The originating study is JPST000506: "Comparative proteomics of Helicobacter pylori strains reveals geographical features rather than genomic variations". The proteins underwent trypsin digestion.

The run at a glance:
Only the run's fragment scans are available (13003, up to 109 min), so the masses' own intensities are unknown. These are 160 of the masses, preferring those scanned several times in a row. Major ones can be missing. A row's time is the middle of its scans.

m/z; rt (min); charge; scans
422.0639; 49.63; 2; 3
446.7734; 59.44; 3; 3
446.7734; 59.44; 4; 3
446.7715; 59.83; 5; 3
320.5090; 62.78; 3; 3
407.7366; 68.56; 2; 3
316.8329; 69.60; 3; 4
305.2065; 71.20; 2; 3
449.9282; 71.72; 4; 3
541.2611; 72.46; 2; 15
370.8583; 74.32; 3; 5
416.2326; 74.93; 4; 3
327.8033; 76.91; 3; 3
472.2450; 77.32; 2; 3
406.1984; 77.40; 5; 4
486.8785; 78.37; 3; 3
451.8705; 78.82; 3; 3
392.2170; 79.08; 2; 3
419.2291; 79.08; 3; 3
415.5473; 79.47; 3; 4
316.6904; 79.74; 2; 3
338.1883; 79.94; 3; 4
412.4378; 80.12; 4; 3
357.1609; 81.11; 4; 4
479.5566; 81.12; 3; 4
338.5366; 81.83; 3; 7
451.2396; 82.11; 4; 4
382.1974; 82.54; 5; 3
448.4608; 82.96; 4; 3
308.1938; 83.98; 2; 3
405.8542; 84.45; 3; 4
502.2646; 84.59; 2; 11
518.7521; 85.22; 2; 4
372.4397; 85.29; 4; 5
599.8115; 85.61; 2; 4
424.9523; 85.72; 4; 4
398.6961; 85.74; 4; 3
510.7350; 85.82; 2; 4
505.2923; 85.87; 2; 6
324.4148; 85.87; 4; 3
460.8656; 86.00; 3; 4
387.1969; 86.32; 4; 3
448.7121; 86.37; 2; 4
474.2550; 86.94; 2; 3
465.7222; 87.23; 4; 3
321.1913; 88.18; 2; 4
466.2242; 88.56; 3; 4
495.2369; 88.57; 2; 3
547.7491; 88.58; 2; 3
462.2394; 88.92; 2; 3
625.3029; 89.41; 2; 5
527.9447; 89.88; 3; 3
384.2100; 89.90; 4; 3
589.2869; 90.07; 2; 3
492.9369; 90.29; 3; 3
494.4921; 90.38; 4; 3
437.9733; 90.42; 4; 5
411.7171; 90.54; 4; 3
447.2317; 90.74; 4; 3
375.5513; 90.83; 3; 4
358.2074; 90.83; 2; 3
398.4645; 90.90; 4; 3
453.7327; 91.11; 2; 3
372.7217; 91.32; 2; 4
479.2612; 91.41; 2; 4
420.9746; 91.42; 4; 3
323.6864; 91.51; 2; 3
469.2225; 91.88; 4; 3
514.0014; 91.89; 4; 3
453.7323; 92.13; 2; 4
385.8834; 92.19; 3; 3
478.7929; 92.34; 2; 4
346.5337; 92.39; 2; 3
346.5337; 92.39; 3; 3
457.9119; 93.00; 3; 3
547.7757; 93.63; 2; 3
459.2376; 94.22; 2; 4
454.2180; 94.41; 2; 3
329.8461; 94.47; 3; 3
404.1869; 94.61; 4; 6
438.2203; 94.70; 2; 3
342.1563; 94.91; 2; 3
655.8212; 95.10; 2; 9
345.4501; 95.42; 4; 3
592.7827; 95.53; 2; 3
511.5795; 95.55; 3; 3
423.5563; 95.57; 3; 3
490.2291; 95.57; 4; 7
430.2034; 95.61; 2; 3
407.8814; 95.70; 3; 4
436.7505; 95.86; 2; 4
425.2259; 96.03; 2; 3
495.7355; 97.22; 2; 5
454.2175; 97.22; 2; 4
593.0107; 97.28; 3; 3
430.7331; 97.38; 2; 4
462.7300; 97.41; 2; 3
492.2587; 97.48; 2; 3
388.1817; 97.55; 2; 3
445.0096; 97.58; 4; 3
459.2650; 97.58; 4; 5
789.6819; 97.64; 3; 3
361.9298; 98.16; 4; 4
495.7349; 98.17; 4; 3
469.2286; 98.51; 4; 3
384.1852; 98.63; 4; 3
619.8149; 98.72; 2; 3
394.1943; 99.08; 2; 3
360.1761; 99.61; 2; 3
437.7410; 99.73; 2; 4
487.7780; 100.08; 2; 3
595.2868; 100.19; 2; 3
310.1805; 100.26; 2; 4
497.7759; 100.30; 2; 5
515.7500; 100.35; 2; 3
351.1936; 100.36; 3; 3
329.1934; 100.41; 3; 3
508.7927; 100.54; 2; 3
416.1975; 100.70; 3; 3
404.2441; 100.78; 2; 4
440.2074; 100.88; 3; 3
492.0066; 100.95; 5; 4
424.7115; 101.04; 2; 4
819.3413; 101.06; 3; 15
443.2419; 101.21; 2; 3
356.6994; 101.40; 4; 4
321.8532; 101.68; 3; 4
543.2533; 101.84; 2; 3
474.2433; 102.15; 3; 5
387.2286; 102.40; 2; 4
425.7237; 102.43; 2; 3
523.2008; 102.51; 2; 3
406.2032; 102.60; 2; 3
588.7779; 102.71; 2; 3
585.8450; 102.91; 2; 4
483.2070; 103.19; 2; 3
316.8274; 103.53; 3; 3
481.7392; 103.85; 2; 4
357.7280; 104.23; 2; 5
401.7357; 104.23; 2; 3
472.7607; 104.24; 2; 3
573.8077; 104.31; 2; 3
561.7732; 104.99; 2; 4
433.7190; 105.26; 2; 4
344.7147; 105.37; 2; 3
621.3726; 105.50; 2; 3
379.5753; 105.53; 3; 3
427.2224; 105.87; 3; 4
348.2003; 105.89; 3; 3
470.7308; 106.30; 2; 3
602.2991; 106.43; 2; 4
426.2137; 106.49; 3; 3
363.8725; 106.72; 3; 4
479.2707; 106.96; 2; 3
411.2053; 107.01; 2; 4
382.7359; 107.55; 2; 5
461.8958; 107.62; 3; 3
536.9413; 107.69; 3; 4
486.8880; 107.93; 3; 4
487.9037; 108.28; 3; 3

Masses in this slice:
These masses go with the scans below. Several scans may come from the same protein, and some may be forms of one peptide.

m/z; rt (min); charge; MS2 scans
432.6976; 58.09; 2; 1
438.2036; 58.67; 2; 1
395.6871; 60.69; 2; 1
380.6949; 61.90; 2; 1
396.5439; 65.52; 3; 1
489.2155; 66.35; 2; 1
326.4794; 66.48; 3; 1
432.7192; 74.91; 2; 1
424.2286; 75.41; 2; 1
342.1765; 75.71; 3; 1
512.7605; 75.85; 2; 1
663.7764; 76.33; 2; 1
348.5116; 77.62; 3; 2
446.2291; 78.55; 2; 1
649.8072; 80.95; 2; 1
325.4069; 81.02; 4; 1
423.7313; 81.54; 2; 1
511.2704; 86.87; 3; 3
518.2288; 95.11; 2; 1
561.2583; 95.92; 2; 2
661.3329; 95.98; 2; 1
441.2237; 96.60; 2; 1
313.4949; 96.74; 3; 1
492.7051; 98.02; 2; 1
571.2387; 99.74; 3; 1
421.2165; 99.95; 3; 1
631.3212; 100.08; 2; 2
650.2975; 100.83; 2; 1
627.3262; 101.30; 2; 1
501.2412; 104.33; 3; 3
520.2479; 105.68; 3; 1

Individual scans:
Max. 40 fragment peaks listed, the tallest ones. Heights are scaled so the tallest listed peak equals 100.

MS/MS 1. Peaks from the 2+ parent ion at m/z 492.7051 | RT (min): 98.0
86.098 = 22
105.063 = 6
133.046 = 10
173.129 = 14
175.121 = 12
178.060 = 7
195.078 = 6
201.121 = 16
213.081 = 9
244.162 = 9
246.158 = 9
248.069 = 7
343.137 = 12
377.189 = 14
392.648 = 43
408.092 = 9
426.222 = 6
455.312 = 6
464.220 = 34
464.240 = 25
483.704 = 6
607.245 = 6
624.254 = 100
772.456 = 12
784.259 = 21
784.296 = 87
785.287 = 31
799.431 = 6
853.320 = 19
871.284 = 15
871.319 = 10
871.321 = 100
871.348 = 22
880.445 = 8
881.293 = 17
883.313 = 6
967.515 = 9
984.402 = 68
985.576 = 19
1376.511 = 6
Assignment: LSC(+57.02)C(+57.02)SMAR (prob. 99%)
Matched peaks: imm(L/I) (86.098), a2 (173.129), y1 (175.121), b2 (201.121), y2 (246.158), int. SC(+57.02) (248.069), b3-H2O (343.137), y3 (377.189), y6++ (392.648), y4 (464.220), precursor-H2O++ (483.704), y5 (624.254), y6 (784.296), y7-H2O (853.320), y7 (871.321), precursor (984.402)

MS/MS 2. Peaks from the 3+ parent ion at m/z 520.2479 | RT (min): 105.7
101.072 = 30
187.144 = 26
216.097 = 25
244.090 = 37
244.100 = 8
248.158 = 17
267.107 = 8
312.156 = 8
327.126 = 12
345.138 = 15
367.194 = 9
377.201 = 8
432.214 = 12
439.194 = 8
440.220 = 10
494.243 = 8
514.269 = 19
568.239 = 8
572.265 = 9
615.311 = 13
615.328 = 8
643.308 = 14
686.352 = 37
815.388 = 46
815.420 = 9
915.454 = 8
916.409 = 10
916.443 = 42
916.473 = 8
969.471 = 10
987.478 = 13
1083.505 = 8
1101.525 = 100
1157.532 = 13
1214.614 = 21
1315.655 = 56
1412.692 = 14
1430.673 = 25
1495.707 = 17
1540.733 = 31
Assignment: (+57.02)-ADTINATEATHETK (prob. 85%)
Matched peaks: a1 (101.072), a2 (216.097), b2 (244.090), y2 (248.158), b3-H2O (327.126), b3 (345.138), y3 (377.201), int. EATH (439.194), b4-H2O (440.220), y9++ (494.243), y4 (514.269), b5 (572.265), y5 (615.311), b6 (643.308), y6 (686.352), y7 (815.388), y8 (916.443), y9-H2O (969.471), y9 (987.478), y10-H2O (1083.505), y10 (1101.525), y11 (1214.614), y12 (1315.655), y13-H2O (1412.692), y13 (1430.673)

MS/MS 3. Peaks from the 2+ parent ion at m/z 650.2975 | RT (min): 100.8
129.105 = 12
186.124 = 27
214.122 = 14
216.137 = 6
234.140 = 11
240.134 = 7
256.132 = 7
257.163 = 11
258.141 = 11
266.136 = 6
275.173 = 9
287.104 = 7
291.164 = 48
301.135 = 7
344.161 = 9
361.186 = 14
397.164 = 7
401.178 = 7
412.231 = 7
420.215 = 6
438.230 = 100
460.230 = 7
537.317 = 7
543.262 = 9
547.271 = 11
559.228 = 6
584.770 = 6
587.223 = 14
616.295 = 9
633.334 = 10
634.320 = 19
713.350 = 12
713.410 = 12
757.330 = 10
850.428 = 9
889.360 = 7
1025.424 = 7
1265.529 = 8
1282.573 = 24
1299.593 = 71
Assignment: N(+0.98)GNYHGIMHQK (prob. 80%) or NGN(+0.98)YHGIMHQK (prob. 10%)
Positional isomers that this scan does not fully resolve.
Matched peaks under the best match: y2-H2O (257.163), y2-NH3 (258.141), y2 (275.173), b3 (287.104), y3 (412.231), y4 (543.262), a5 (559.228), b5 (587.223), b7 (757.330), y7 (850.428), b9 (1025.424), precursor (1299.593)

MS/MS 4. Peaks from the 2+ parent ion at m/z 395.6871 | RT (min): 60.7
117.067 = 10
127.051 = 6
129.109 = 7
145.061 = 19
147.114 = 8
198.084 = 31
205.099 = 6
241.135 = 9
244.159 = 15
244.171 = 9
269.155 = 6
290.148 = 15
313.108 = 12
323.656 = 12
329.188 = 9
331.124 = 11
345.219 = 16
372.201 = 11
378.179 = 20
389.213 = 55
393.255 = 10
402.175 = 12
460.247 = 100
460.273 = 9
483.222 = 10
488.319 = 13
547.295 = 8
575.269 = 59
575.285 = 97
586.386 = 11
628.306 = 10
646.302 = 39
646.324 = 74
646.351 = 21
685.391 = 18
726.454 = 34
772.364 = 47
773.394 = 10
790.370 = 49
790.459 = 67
Assignment: GSADAVRD (prob. 99%)
Matched peaks: a2 (117.067), b2-H2O (127.051), b2 (145.061), b3-H2O (198.084), y2 (290.148), b4-H2O (313.108), y6++ (323.656), b4 (331.124), y3 (389.213), y4 (460.247), b6-H2O (483.222), y5 (575.285), y6-H2O (628.306), y6 (646.324), precursor (790.370)

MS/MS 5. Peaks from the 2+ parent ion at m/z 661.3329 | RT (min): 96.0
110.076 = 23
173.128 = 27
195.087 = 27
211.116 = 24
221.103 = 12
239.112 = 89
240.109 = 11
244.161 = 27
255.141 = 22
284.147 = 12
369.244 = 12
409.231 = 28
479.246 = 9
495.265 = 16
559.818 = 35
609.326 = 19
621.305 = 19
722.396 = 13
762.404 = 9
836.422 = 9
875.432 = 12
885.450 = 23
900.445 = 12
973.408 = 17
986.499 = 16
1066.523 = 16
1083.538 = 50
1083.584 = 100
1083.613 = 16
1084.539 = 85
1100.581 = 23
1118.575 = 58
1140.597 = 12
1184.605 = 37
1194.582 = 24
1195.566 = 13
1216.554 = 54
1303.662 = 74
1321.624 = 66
Assignment: HTPTYIAEHPR (prob. 99%)
Matched peaks: a2 (211.116), b2-H2O (221.103), b2 (239.112), y2-NH3 (255.141), y3 (409.231), y6 (722.396), y7 (885.450), y8 (986.499), y9-NH3 (1066.523), y9 (1083.538), y10 (1184.605)

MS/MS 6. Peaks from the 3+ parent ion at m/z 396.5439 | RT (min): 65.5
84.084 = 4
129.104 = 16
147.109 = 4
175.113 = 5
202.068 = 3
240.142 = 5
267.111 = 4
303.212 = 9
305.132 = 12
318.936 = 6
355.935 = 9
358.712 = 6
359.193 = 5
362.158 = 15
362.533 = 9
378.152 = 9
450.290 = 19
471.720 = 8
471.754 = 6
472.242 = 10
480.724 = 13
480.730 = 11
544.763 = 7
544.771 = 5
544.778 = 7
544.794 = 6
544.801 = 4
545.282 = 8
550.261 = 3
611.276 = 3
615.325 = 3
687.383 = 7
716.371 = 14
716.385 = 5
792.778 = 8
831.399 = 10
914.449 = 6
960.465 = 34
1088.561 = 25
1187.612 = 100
Assignment: VKEDEHFKR (prob. 99%)
Matched peaks: y2 (303.212), y3 (450.290), y7-H2O++ (471.720), b4 (472.242), y7++ (480.730), y8++ (544.778), y8++ 13C (545.282), y5 (716.385), y6 (831.399), y7 (960.465), y8 (1088.561), precursor (1187.612)

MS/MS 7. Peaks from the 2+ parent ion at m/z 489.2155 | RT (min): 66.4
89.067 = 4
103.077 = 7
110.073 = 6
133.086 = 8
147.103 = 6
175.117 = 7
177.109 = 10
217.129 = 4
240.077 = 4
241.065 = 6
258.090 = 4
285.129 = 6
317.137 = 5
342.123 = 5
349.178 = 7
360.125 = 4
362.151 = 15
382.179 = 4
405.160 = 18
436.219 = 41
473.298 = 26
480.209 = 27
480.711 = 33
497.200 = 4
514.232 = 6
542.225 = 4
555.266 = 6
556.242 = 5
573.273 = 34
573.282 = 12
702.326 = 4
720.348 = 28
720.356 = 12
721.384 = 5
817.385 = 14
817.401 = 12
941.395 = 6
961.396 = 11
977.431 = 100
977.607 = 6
Assignment: C(+57.02)PFHSSSR (prob. 99%)
Matched peaks: imm(H) (110.073), y1 (175.117), b2-H2O (240.077), b2 (258.090), y3 (349.178), b3 (405.160), y4 (436.219), precursor-H2O++ (480.209), precursor-NH3++ (480.711), b4 (542.225), y5-H2O (555.266), y5-NH3 (556.242), y5 (573.273), y6-H2O (702.326), y6 (720.348), y7 (817.401), precursor (977.431)

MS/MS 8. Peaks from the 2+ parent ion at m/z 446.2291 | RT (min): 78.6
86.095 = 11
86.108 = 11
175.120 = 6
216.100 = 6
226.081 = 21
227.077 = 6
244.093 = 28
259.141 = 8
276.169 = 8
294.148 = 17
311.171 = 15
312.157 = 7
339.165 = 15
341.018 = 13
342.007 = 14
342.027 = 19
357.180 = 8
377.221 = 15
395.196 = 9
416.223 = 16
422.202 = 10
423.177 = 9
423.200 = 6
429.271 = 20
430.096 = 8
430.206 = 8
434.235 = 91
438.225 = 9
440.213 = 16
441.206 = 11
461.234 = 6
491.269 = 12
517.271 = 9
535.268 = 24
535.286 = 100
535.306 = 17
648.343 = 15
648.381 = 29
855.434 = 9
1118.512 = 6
Assignment: ENITGTTR (prob. 99%)
Matched peaks: imm(L/I) (86.095), y1 (175.120), a2 (216.100), b2-H2O (226.081), b2 (244.093), y2-NH3 (259.141), y2 (276.169), b3-H2O (339.165), b3 (357.180), y3 (377.221), y4-H2O (416.223), y4 (434.235), b4-H2O (440.213), b4-NH3 (441.206), y5-H2O (517.271), y5 (535.286), y6 (648.381)

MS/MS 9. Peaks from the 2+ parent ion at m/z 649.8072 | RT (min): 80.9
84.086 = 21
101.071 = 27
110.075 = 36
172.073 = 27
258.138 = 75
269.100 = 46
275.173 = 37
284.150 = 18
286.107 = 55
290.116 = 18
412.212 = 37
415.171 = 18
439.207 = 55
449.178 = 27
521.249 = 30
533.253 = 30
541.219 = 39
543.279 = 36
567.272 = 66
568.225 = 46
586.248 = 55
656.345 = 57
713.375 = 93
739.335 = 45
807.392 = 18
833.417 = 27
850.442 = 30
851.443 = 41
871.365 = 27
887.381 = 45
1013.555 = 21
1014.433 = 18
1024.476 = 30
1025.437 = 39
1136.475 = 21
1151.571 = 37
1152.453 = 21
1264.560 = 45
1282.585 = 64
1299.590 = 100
Assignment: NGNYHGIMHQK (prob. 99%)
Matched peaks: imm(Q) (101.071), b2 (172.073), y2 (275.173), int. NYH (415.171), b4 (449.178), y4 (543.279), b5-H2O (568.225), b5 (586.248), y5 (656.345), y6 (713.375), y7-NH3 (833.417), y7 (850.442), b8 (887.381)

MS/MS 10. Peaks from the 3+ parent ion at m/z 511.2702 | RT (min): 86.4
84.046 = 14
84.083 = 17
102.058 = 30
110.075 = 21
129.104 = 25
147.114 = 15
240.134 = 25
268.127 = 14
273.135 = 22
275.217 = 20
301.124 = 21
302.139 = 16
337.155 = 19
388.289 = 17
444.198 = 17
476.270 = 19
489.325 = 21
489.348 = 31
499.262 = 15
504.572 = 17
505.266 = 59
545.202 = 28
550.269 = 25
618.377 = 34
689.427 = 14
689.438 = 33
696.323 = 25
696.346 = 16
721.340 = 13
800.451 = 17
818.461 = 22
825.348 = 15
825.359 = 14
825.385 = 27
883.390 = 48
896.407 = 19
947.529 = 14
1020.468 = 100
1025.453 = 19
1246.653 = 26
Assignment: (+57.02)-EGVNKEEAETIKK (prob. 45%) or EGVNK(+57.02)EEAETIKK (prob. 20%) or EGVNKE(+57.02)EAETIKK (prob. 5%)
Positional isomers that this scan does not fully resolve.
Matched peaks under the best match: imm(E-H2O) (84.046), y1-H2O (129.104), y1 (147.114), int. AET (302.139), y3 (388.289), y4 (489.348), precursor-H2O+++ (505.266), y5 (618.377), y6 (689.427), b6-H2O (696.323), y7-H2O (800.451), y7 (818.461), b7-H2O (825.385), b8-H2O (896.407), b9-H2O (1025.453)

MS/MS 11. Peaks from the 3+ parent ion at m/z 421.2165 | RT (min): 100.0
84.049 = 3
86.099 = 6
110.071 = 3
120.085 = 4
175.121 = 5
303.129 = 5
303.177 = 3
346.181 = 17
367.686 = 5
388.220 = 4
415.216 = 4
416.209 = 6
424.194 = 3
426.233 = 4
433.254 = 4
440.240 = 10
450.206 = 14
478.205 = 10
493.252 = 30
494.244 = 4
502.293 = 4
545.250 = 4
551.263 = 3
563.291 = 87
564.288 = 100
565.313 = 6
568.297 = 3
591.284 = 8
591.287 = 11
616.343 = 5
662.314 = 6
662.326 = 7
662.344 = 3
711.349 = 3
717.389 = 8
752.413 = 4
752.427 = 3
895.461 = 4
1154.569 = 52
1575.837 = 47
Assignment: TSNIETNNQIK (prob. 90%)
Matched peaks: b3 (303.129), precursor-H2O+++ (415.216), b4 (416.209), y4 (502.293), b5 (545.250), y5 (616.343), y6 (717.389)

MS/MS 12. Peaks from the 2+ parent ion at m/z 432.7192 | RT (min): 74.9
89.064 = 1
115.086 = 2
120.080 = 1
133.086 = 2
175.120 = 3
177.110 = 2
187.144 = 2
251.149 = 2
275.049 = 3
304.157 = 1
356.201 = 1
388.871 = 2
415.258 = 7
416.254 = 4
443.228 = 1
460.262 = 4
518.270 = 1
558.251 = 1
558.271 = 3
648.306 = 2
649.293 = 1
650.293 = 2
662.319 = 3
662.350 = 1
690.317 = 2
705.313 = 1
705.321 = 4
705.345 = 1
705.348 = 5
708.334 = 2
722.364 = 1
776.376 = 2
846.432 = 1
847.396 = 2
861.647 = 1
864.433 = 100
Assignment: AAFDRER (prob. 65%)
Matched peaks: a2 (115.086), imm(F) (120.080), y1 (175.120), y2 (304.157), y3-NH3 (443.228), y3 (460.262), y4-NH3 (558.271), b6 (690.317), y5-NH3 (705.321), y5 (722.364), y6-NH3 (776.376), precursor (864.433)

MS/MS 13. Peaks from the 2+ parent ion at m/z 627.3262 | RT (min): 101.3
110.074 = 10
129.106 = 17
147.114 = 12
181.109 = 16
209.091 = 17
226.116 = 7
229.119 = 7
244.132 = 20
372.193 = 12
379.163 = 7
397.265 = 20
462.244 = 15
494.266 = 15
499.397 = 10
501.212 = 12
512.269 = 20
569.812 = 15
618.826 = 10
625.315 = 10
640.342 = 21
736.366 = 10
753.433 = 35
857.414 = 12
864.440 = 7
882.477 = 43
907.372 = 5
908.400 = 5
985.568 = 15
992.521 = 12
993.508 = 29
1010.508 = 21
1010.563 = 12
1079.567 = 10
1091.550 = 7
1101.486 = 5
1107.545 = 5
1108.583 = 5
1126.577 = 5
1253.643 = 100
Assignment: DKQEIQDHLK (prob. 99%)
Matched peaks: imm(H) (110.074), y1 (147.114), b2-H2O (226.116), b2 (244.132), b3 (372.193), y3 (397.265), y4-H2O (494.266), y9++ (569.812), precursor-NH3++ (618.826), y5 (640.342), y6 (753.433), b7 (857.414), y7 (882.477), y8-H2O (992.521), y8-NH3 (993.508), y8 (1010.508), b9 (1107.545)

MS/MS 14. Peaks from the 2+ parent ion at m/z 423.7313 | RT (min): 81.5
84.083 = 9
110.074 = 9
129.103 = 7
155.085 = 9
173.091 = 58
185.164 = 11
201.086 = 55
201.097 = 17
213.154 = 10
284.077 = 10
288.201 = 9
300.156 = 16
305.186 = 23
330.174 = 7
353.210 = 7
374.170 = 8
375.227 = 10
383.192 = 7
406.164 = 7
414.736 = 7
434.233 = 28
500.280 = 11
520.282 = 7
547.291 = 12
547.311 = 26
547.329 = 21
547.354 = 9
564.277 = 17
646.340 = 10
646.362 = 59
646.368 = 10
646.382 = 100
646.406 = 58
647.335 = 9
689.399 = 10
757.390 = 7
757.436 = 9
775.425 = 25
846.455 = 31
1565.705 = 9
Assignment: AEVIESAK (prob. 99%)
Matched peaks: y1-H2O (129.103), a2 (173.091), b2 (201.086), b3 (300.156), y3 (305.186), precursor-H2O++ (414.736), y4 (434.233), y5 (547.311), y6 (646.382), y7 (775.425)

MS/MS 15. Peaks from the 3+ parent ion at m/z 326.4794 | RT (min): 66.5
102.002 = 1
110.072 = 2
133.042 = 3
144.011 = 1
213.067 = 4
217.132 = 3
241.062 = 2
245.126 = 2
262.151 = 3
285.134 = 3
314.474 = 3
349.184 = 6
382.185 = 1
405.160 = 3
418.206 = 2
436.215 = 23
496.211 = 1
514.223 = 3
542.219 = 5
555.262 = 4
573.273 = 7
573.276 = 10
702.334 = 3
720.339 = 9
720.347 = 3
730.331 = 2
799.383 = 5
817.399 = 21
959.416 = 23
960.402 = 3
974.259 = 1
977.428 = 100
Same neutral mass as scan 7, in a different charge state and at about the same time. Shared peaks include that scan's b3, b4, y3, y4, y5, y6 and y7.
Assignment: C(+57.02)PFHSSSR (prob. 99%)
Matched peaks: imm(H) (110.072), a1 (133.042), y2-NH3 (245.126), y2 (262.151), y3 (349.184), int. PFH (382.185), b3 (405.160), y4-H2O (418.206), y4 (436.215), a4 (514.223), b4 (542.219), y5-H2O (555.262), y5 (573.273), y6-H2O (702.334), y6 (720.339), y7-H2O (799.383), y7 (817.399), precursor (977.428)

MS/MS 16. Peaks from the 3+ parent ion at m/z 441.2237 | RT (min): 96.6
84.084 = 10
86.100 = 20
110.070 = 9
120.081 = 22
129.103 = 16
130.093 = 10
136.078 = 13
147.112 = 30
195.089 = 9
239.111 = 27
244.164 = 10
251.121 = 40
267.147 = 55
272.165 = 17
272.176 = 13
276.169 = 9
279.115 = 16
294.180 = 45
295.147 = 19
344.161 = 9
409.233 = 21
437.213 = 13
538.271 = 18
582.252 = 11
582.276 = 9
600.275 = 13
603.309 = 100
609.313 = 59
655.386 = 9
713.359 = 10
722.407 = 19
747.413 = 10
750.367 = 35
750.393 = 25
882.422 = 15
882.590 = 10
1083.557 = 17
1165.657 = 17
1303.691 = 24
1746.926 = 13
The same neutral mass as scan 5, at another charge. Shared peaks include that scan's b2, y3, y6 and y9.
Assignment: HTPTYIAEHPR (prob. 99%)
Matched peaks: imm(H) (110.070), imm(Y) (136.078), b2 (239.111), y2 (272.176), y3 (409.233), b4 (437.213), y4 (538.271), b5-H2O (582.276), b5 (600.275), y5 (609.313), b6 (713.359), y6 (722.407), y9 (1083.557)

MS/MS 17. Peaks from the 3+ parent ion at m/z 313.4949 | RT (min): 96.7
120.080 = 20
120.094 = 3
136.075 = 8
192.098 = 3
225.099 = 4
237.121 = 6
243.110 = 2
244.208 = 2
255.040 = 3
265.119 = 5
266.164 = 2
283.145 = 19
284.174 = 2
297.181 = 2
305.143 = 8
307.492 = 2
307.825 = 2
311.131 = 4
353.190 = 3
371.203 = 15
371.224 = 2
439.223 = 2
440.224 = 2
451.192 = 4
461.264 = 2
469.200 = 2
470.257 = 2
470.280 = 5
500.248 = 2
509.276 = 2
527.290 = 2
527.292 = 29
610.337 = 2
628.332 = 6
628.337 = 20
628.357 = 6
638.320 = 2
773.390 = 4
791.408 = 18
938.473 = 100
Assignment: FYTGVSHK (prob. 99%)
Matched peaks: imm(F) (120.080), imm(Y) (136.075), int. SH (225.099), int. YT-CO (237.121), int. YT (265.119), a2 (283.145), y2 (284.174), precursor-H2O+++ (307.492), precursor-NH3+++ (307.825), y3-H2O (353.190), y3 (371.203), b4-H2O (451.192), b4 (469.200), y4 (470.280), y5-H2O (509.276), y5 (527.292), y6-H2O (610.337), y6 (628.337), y7-H2O (773.390), y7 (791.408), precursor (938.473)

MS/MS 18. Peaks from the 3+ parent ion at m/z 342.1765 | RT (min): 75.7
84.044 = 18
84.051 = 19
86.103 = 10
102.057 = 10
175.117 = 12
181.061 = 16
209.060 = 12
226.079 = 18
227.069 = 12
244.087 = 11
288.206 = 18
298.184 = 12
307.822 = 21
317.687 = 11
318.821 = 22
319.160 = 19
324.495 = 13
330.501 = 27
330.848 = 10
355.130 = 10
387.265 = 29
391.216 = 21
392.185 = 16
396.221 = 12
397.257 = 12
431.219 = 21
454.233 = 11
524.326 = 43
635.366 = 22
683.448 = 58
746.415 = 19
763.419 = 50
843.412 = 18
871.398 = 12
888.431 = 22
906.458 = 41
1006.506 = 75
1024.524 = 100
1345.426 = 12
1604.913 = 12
Assignment: ENEQHVLR (prob. 99%)
Matched peaks: imm(E-H2O) (84.044), a1 (102.057), y1 (175.117), b2-H2O (226.079), b2-NH3 (227.069), b2 (244.087), y2 (288.206), y3 (387.265), y6++ (391.216), y4 (524.326), y5-NH3 (635.366), y6-H2O (763.419)

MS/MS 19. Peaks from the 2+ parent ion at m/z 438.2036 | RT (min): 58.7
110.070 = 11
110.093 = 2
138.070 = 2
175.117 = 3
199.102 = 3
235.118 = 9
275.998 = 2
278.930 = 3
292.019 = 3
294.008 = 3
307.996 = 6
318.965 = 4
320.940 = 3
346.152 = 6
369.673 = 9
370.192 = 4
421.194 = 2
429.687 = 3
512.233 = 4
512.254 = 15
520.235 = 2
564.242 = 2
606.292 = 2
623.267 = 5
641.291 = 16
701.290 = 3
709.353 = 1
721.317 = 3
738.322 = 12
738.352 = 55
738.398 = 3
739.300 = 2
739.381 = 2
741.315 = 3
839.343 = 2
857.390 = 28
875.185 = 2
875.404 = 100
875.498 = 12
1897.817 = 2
Assignment: HPESSYR (prob. 95%)
Matched peaks: imm(H) (110.070), y1 (175.117), b2 (235.118), b3-H2O (346.152), y6++ (369.673), precursor-NH3++ (429.687), y4 (512.254), y5-H2O (623.267), y5 (641.291), b6 (701.290), y6-NH3 (721.317), y6 (738.352), precursor (875.404)

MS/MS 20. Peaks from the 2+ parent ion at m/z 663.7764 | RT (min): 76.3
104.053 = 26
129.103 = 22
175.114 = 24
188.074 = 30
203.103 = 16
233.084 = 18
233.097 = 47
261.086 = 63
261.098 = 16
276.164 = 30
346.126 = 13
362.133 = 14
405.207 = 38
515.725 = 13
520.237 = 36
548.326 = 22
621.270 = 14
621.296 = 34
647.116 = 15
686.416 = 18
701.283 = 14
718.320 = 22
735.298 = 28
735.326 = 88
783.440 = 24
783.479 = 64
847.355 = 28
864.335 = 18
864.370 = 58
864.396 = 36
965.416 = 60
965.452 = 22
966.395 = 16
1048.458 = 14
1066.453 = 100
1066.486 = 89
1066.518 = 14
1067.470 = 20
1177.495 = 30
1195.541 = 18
Assignment: METTENTDETR (prob. 99%)
Matched peaks: imm(M) (104.053), int. TT (203.103), a2 (233.097), b2 (261.086), y2 (276.164), int. TDE (346.126), b3 (362.133), y3 (405.207), y4 (520.237), y5 (621.296), y6 (735.326), y7-NH3 (847.355), y7 (864.370), y8 (965.416), y9-H2O (1048.458), y9 (1066.453), y10-H2O (1177.495)

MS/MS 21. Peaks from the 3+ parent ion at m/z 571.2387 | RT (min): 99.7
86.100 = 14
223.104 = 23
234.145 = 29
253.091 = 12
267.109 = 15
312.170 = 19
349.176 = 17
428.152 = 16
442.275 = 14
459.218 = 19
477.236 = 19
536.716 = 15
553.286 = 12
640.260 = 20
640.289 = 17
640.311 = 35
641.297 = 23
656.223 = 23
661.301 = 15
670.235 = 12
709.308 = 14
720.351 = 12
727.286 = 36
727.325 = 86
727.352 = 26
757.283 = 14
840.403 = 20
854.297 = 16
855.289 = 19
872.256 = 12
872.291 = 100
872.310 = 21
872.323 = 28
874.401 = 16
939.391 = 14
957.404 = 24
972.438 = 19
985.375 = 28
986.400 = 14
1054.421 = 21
Assignment: SENHDSSDLSYQDSK (prob. 99%)
Matched peaks: y2 (234.145), int. HD (253.091), y3 (349.176), y4-H2O (459.218), y4 (477.236), b10++ (536.716), y5 (640.289), b6 (670.235), y6-H2O (709.308), y6 (727.325), b7 (757.283), y7 (840.403), b8-H2O (854.297), b8-NH3 (855.289), b8 (872.310), b9 (985.375), b10-H2O (1054.421)

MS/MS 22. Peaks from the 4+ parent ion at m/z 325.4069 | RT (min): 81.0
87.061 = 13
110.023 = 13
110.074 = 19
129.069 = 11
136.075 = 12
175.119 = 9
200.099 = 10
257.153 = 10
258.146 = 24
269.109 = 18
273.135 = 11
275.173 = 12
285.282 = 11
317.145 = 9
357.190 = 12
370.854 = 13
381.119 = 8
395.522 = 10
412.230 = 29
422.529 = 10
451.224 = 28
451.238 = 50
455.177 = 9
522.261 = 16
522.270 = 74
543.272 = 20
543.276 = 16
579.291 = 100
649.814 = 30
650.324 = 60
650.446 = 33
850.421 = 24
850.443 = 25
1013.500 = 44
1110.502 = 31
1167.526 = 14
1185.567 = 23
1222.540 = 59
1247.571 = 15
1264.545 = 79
The same neutral mass as scan 9, at another charge and at about the same time. Shared peaks include scan 9's y2, y4 and y7.
Assignment: NGNYHGIMHQK (prob. 99%)
Matched peaks: imm(H) (110.074), imm(Y) (136.075), y2-NH3 (258.146), y2 (275.173), y6++ (357.190), y10+++ (395.522), y3 (412.230), y4 (543.272), y7 (850.443), y8 (1013.500), y9-NH3 (1110.502), y10-NH3 (1167.526)

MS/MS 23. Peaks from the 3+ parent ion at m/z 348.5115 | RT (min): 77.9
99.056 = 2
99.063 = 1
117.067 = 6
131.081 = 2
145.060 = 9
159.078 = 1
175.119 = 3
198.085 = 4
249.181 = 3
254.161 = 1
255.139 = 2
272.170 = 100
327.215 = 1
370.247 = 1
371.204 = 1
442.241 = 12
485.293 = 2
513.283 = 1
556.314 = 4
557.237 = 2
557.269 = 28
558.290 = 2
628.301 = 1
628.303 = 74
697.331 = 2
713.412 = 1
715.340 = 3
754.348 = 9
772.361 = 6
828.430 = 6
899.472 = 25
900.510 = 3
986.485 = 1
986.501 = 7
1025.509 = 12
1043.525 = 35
Compared with scan 4, the neutral mass is about 253.15 Da heavier. Shared peaks include scan 4's b2. Moved by the same mass: that scan's y4 to 713.412 (y6 here), y5 to 828.430 (y7 here), y6 to 899.472 (y8 here).
Assignment: GSADAVRDPR (prob. 99%)
Matched peaks: a2 (117.067), int. SA-CO (131.081), b2 (145.060), int. SA (159.078), y1 (175.119), b3-H2O (198.085), y2-H2O (254.161), y2 (272.170), int. AVR (327.215), int. VRD (371.204), int. DAVR (442.241), y6 (713.412), b8-H2O (754.348), b8 (772.361), y7 (828.430), y8 (899.472), y9 (986.501), precursor (1043.525)

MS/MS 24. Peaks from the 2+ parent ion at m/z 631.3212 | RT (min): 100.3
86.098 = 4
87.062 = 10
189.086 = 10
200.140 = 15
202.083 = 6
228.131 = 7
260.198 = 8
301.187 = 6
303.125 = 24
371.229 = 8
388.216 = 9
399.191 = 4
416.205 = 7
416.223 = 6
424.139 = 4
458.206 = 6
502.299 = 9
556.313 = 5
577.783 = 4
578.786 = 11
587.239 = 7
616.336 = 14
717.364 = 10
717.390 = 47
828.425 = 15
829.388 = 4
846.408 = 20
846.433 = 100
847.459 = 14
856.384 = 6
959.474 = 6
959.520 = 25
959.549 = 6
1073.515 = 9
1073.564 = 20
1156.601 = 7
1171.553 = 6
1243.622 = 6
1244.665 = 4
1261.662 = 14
The same neutral mass as scan 11, at another charge and at about the same time. Shared peaks include scan 11's b3, y4, y5 and y6.
Assignment: TSNIETNNQIK (prob. 99%)
Matched peaks: imm(L/I) (86.098), b2 (189.086), int. SN (202.083), y2 (260.198), b3 (303.125), y3-NH3 (371.229), b4-NH3 (399.191), y4 (502.299), y5 (616.336), y6 (717.390), y7-H2O (828.425), y7 (846.433), b8-H2O (856.384), y8 (959.520), y9 (1073.564)

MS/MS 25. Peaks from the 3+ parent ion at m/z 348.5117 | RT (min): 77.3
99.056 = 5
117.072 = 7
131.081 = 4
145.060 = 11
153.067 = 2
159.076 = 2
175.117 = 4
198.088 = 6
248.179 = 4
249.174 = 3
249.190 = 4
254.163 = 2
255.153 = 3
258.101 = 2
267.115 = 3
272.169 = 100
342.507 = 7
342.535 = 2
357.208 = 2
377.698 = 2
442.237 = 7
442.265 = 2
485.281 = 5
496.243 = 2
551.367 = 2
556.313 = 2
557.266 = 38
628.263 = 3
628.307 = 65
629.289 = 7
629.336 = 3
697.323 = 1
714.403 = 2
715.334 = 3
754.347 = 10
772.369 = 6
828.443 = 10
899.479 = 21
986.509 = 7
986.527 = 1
Same precursor as scan 23. The peaks in common include that scan's b2, b8, y1, y2, y7, y8 and y9.
Assignment: GSADAVRDPR (prob. 99%)
Matched peaks: int. SA-CO (131.081), b2 (145.060), int. SA (159.076), y1 (175.117), b3-H2O (198.088), y2-H2O (254.163), y2 (272.169), precursor-H2O+++ (342.507), y6++ (357.208), b8-H2O (754.347), b8 (772.369), y7 (828.443), y8 (899.479), y9 (986.509)

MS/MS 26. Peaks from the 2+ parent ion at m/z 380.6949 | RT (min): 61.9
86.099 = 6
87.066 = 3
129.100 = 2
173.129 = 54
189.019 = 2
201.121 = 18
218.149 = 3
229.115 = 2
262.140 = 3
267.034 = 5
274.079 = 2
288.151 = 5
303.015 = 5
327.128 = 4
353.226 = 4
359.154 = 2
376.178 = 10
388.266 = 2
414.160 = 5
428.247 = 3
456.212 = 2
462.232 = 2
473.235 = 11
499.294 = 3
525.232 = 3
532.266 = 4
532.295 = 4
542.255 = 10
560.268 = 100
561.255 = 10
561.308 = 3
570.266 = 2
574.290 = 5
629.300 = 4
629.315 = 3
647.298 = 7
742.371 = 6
Assignment: SISPNDK (prob. 90%)
Matched peaks: imm(L/I) (86.099), y1-H2O (129.100), a2 (173.129), b2 (201.121), y2 (262.140), b3 (288.151), int. PND (327.128), y3-NH3 (359.154), y3 (376.178), int. SPND (414.160), y4-NH3 (456.212), y4 (473.235), y5-H2O (542.255), y5 (560.268)

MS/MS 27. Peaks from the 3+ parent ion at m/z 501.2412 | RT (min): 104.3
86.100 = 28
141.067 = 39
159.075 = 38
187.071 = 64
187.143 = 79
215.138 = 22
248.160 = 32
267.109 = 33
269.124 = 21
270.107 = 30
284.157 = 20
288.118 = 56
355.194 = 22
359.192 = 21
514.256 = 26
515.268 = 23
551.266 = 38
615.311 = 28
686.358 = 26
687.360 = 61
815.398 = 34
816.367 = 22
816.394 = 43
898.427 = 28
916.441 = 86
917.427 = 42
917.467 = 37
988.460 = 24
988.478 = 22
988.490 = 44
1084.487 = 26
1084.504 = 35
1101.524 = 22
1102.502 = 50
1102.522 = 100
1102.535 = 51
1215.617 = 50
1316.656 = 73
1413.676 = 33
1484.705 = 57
Relative to scan 2, this peptide measures about 57.02 Da lighter. The peaks in common include scan 2's y2, y5, y6, y7, y8 and y10. Moved by the same mass: that scan's b2 to 187.071, b3 to 288.118.
Assignment: ADTINATEATHETK (prob. 99%)
Matched peaks: a2 (159.075), b2 (187.071), int. TI-CO (187.143), int. TI (215.138), y2 (248.160), int. HE (267.109), b3-H2O (270.107), b3 (288.118), y3-H2O (359.192), y4 (514.256), y10++ (551.266), y5 (615.311), y6 (686.358), y7 (815.398), b8 (816.367), y8-H2O (898.427), y8 (916.441), b10 (988.460), y10-NH3 (1084.487), y10 (1101.524), y13-NH3 (1413.676)

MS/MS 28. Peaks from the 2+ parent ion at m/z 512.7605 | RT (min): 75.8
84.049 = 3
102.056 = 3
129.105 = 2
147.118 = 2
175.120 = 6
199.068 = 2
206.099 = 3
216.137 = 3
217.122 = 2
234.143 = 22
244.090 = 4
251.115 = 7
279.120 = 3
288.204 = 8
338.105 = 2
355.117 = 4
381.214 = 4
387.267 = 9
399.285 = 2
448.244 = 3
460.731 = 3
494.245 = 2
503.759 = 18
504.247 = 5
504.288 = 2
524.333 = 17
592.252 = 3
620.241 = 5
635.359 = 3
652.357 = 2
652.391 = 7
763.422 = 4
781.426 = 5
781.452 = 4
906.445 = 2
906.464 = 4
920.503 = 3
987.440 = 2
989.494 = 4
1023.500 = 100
Same neutral mass as scan 18, in a different charge state and at about the same time. The peaks in common include that scan's b2, y1, y2, y3 and y4.
Assignment: ENEQHVLR (prob. 99%)
Matched peaks: a1 (102.056), y1 (175.120), b2 (244.090), y2 (288.204), y3 (387.267), y7++ (448.244), precursor-H2O++ (503.759), precursor-NH3++ (504.247), y4 (524.333), b5-H2O (620.241), y5-NH3 (635.359), y5 (652.391), y6-H2O (763.422), y6 (781.426)

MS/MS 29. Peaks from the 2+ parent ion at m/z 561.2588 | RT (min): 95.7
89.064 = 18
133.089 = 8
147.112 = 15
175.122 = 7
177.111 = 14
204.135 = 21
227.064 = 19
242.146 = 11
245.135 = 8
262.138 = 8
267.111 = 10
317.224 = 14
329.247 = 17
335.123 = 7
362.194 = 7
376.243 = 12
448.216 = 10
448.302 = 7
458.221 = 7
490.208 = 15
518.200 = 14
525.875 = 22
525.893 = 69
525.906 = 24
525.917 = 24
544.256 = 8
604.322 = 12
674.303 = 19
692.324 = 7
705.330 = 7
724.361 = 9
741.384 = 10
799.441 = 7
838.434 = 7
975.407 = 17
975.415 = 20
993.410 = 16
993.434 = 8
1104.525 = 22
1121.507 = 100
Assignment: EN(-17.03)GPHRWDK (prob. 75%)
Matched peaks: y1 (147.112), b2 (227.064), y2 (262.138), y5-H2O++ (362.194), y3 (448.216), a5 (490.208), b5 (518.200), y4 (604.322), b6 (674.303), int. PHRWD (692.324), y5-NH3 (724.361), y5 (741.384), y6 (838.434), b8 (975.407), precursor (1121.507)

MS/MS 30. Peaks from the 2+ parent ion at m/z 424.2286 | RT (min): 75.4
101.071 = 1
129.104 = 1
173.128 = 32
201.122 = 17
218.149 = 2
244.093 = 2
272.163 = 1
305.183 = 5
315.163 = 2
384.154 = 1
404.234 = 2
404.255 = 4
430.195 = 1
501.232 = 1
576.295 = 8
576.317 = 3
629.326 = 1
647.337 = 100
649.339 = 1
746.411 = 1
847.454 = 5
Assignment: TVAGDVSAK (prob. 99%)
Matched peaks: y1-H2O (129.104), a2 (173.128), b2 (201.122), y2 (218.149), int. AGD (244.093), b3 (272.163), y3 (305.183), y7-H2O++ (315.163), y4 (404.255), y6 (576.295), y7-H2O (629.326), y7 (647.337), y8 (746.411), precursor (847.454)

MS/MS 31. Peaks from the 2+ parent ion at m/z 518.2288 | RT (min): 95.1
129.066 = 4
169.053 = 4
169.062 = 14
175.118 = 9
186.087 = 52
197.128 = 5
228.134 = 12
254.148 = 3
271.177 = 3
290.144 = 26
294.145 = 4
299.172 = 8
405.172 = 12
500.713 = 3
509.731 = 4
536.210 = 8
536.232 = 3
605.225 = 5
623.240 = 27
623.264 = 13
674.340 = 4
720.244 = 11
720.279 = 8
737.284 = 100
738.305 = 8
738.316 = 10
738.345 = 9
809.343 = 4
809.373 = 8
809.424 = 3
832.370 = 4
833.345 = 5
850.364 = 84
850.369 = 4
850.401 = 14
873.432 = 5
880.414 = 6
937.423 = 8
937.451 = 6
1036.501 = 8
Assignment: GQINSMDDR (prob. 99%)
Matched peaks: b2-NH3 (169.062), y1 (175.118), b2 (186.087), int. IN (228.134), a3 (271.177), y2 (290.144), b3 (299.172), y3 (405.172), y4 (536.210), y5-H2O (605.225), y5 (623.240), y6 (737.284), y7-NH3 (833.345), y7 (850.369)

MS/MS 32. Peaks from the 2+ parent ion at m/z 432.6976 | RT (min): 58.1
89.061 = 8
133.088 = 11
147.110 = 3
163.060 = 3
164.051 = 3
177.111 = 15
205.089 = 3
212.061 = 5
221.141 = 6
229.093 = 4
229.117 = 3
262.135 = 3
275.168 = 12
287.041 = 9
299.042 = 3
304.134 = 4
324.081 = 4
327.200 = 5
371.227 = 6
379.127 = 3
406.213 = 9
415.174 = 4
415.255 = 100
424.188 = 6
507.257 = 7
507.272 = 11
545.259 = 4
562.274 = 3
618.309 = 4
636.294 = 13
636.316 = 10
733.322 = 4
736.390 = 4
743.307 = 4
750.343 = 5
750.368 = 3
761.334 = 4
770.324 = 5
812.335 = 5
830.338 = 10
Assignment: NNETMGAK (prob. 99%)
Matched peaks: y1 (147.110), b2-NH3 (212.061), b2 (229.093), y3 (275.168), y4 (406.213), precursor-NH3++ (424.188), y5 (507.257), y6 (636.294), y7-NH3 (733.322), y7 (750.343)

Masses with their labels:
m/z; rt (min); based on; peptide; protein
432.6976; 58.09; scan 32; NNETMGAK; fusA
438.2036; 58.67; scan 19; HPESSYR; dnaJ
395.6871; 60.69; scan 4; GSADAVRD; katA
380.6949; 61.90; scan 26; SISPNDK; Thiol:disulfide interchange protein (A0A083YFU3)
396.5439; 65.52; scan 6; VKEDEHFKR; dnaJ
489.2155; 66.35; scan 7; C(+57.02)PFHSSSR; katA
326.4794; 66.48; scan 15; C(+57.02)PFHSSSR; katA
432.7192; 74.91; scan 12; AAFDRER (uncertain); katA, if the peptide is right
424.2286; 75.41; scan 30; TVAGDVSAK; Peptidoglycan-binding protein (A0A1Q9JC45)
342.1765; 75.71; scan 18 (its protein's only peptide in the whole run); ENEQHVLR; rimP (rests on one peptide)
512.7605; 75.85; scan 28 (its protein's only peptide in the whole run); ENEQHVLR; rimP (rests on one peptide)
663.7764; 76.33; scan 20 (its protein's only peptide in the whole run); METTENTDETR; CopG family transcriptional regulator (A0ABD7CBZ3) (rests on one peptide)
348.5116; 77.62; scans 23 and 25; GSADAVRDPR; katA
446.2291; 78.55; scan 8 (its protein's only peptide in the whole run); ENITGTTR; cheV3 (rests on one peptide)
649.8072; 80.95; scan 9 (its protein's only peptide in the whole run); NGNYHGIMHQK; phospholipase D (A0A7K1NYJ6) (rests on one peptide)
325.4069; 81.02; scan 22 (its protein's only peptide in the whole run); NGNYHGIMHQK; phospholipase D (A0A7K1NYJ6) (rests on one peptide)
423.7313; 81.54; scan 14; AEVIESAK; Putative L-lactate dehydrogenase subunit YkgG (A0A238GTJ9)
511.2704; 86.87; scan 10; (+57.02)-EGVNKEEAETIKK (only a guess); rplL, if the peptide is right
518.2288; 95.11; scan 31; GQINSMDDR; fusA
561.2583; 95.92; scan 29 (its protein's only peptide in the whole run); EN(-17.03)GPHRWDK (uncertain); carbonic anhydrase (A0AB73RCJ5), if the peptide is right (rests on one peptide)
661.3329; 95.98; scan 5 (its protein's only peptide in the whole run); HTPTYIAEHPR; Uncharacterized protein (A0A060CQR7) (rests on one peptide)
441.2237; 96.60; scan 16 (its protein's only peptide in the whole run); HTPTYIAEHPR; Uncharacterized protein (A0A060CQR7) (rests on one peptide)
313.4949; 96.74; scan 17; FYTGVSHK; fusA
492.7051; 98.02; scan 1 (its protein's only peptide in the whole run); LSC(+57.02)C(+57.02)SMAR; nadA (rests on one peptide)
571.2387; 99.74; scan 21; SENHDSSDLSYQDSK; Flagellar hook protein FlgE (A0ABD7CCG7)
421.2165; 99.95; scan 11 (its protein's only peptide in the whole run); TSNIETNNQIK; DUF874 family protein (A0A496HA05) (rests on one peptide)
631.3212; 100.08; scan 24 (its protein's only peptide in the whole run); TSNIETNNQIK; DUF874 family protein (A0A496HA05) (rests on one peptide)
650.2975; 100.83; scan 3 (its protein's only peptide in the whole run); N(+0.98)GNYHGIMHQK (site uncertain); phospholipase D (A0A7K1NYJ6) (rests on one peptide)
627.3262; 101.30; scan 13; DKQEIQDHLK; mnmG
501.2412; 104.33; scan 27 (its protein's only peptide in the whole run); ADTINATEATHETK; Cag pathogenicity island protein (Q75XC2) (rests on one peptide)
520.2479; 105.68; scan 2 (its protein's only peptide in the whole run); (+57.02)-ADTINATEATHETK; Cag pathogenicity island protein (Q75XC2) (rests on one peptide)

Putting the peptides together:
- Scans 4, 7, 15, 23 and 25: 3 peptides of Catalase (katA, P77872). These scans cover residues 102-111 and 361-368 of its 505 residues. Scan 12 may belong here too.
- Scans 6 and 19: 2 peptides of Chaperone protein DnaJ (dnaJ, A0A1Q2PQG5). These scans cover residues 247-255 and 310-316 of its 369 residues.
- Scans 17, 31 and 32: 3 peptides of Elongation factor G (fusA, P56002). These scans cover residues 32-39, 187-194 and 628-636 of its 692 residues.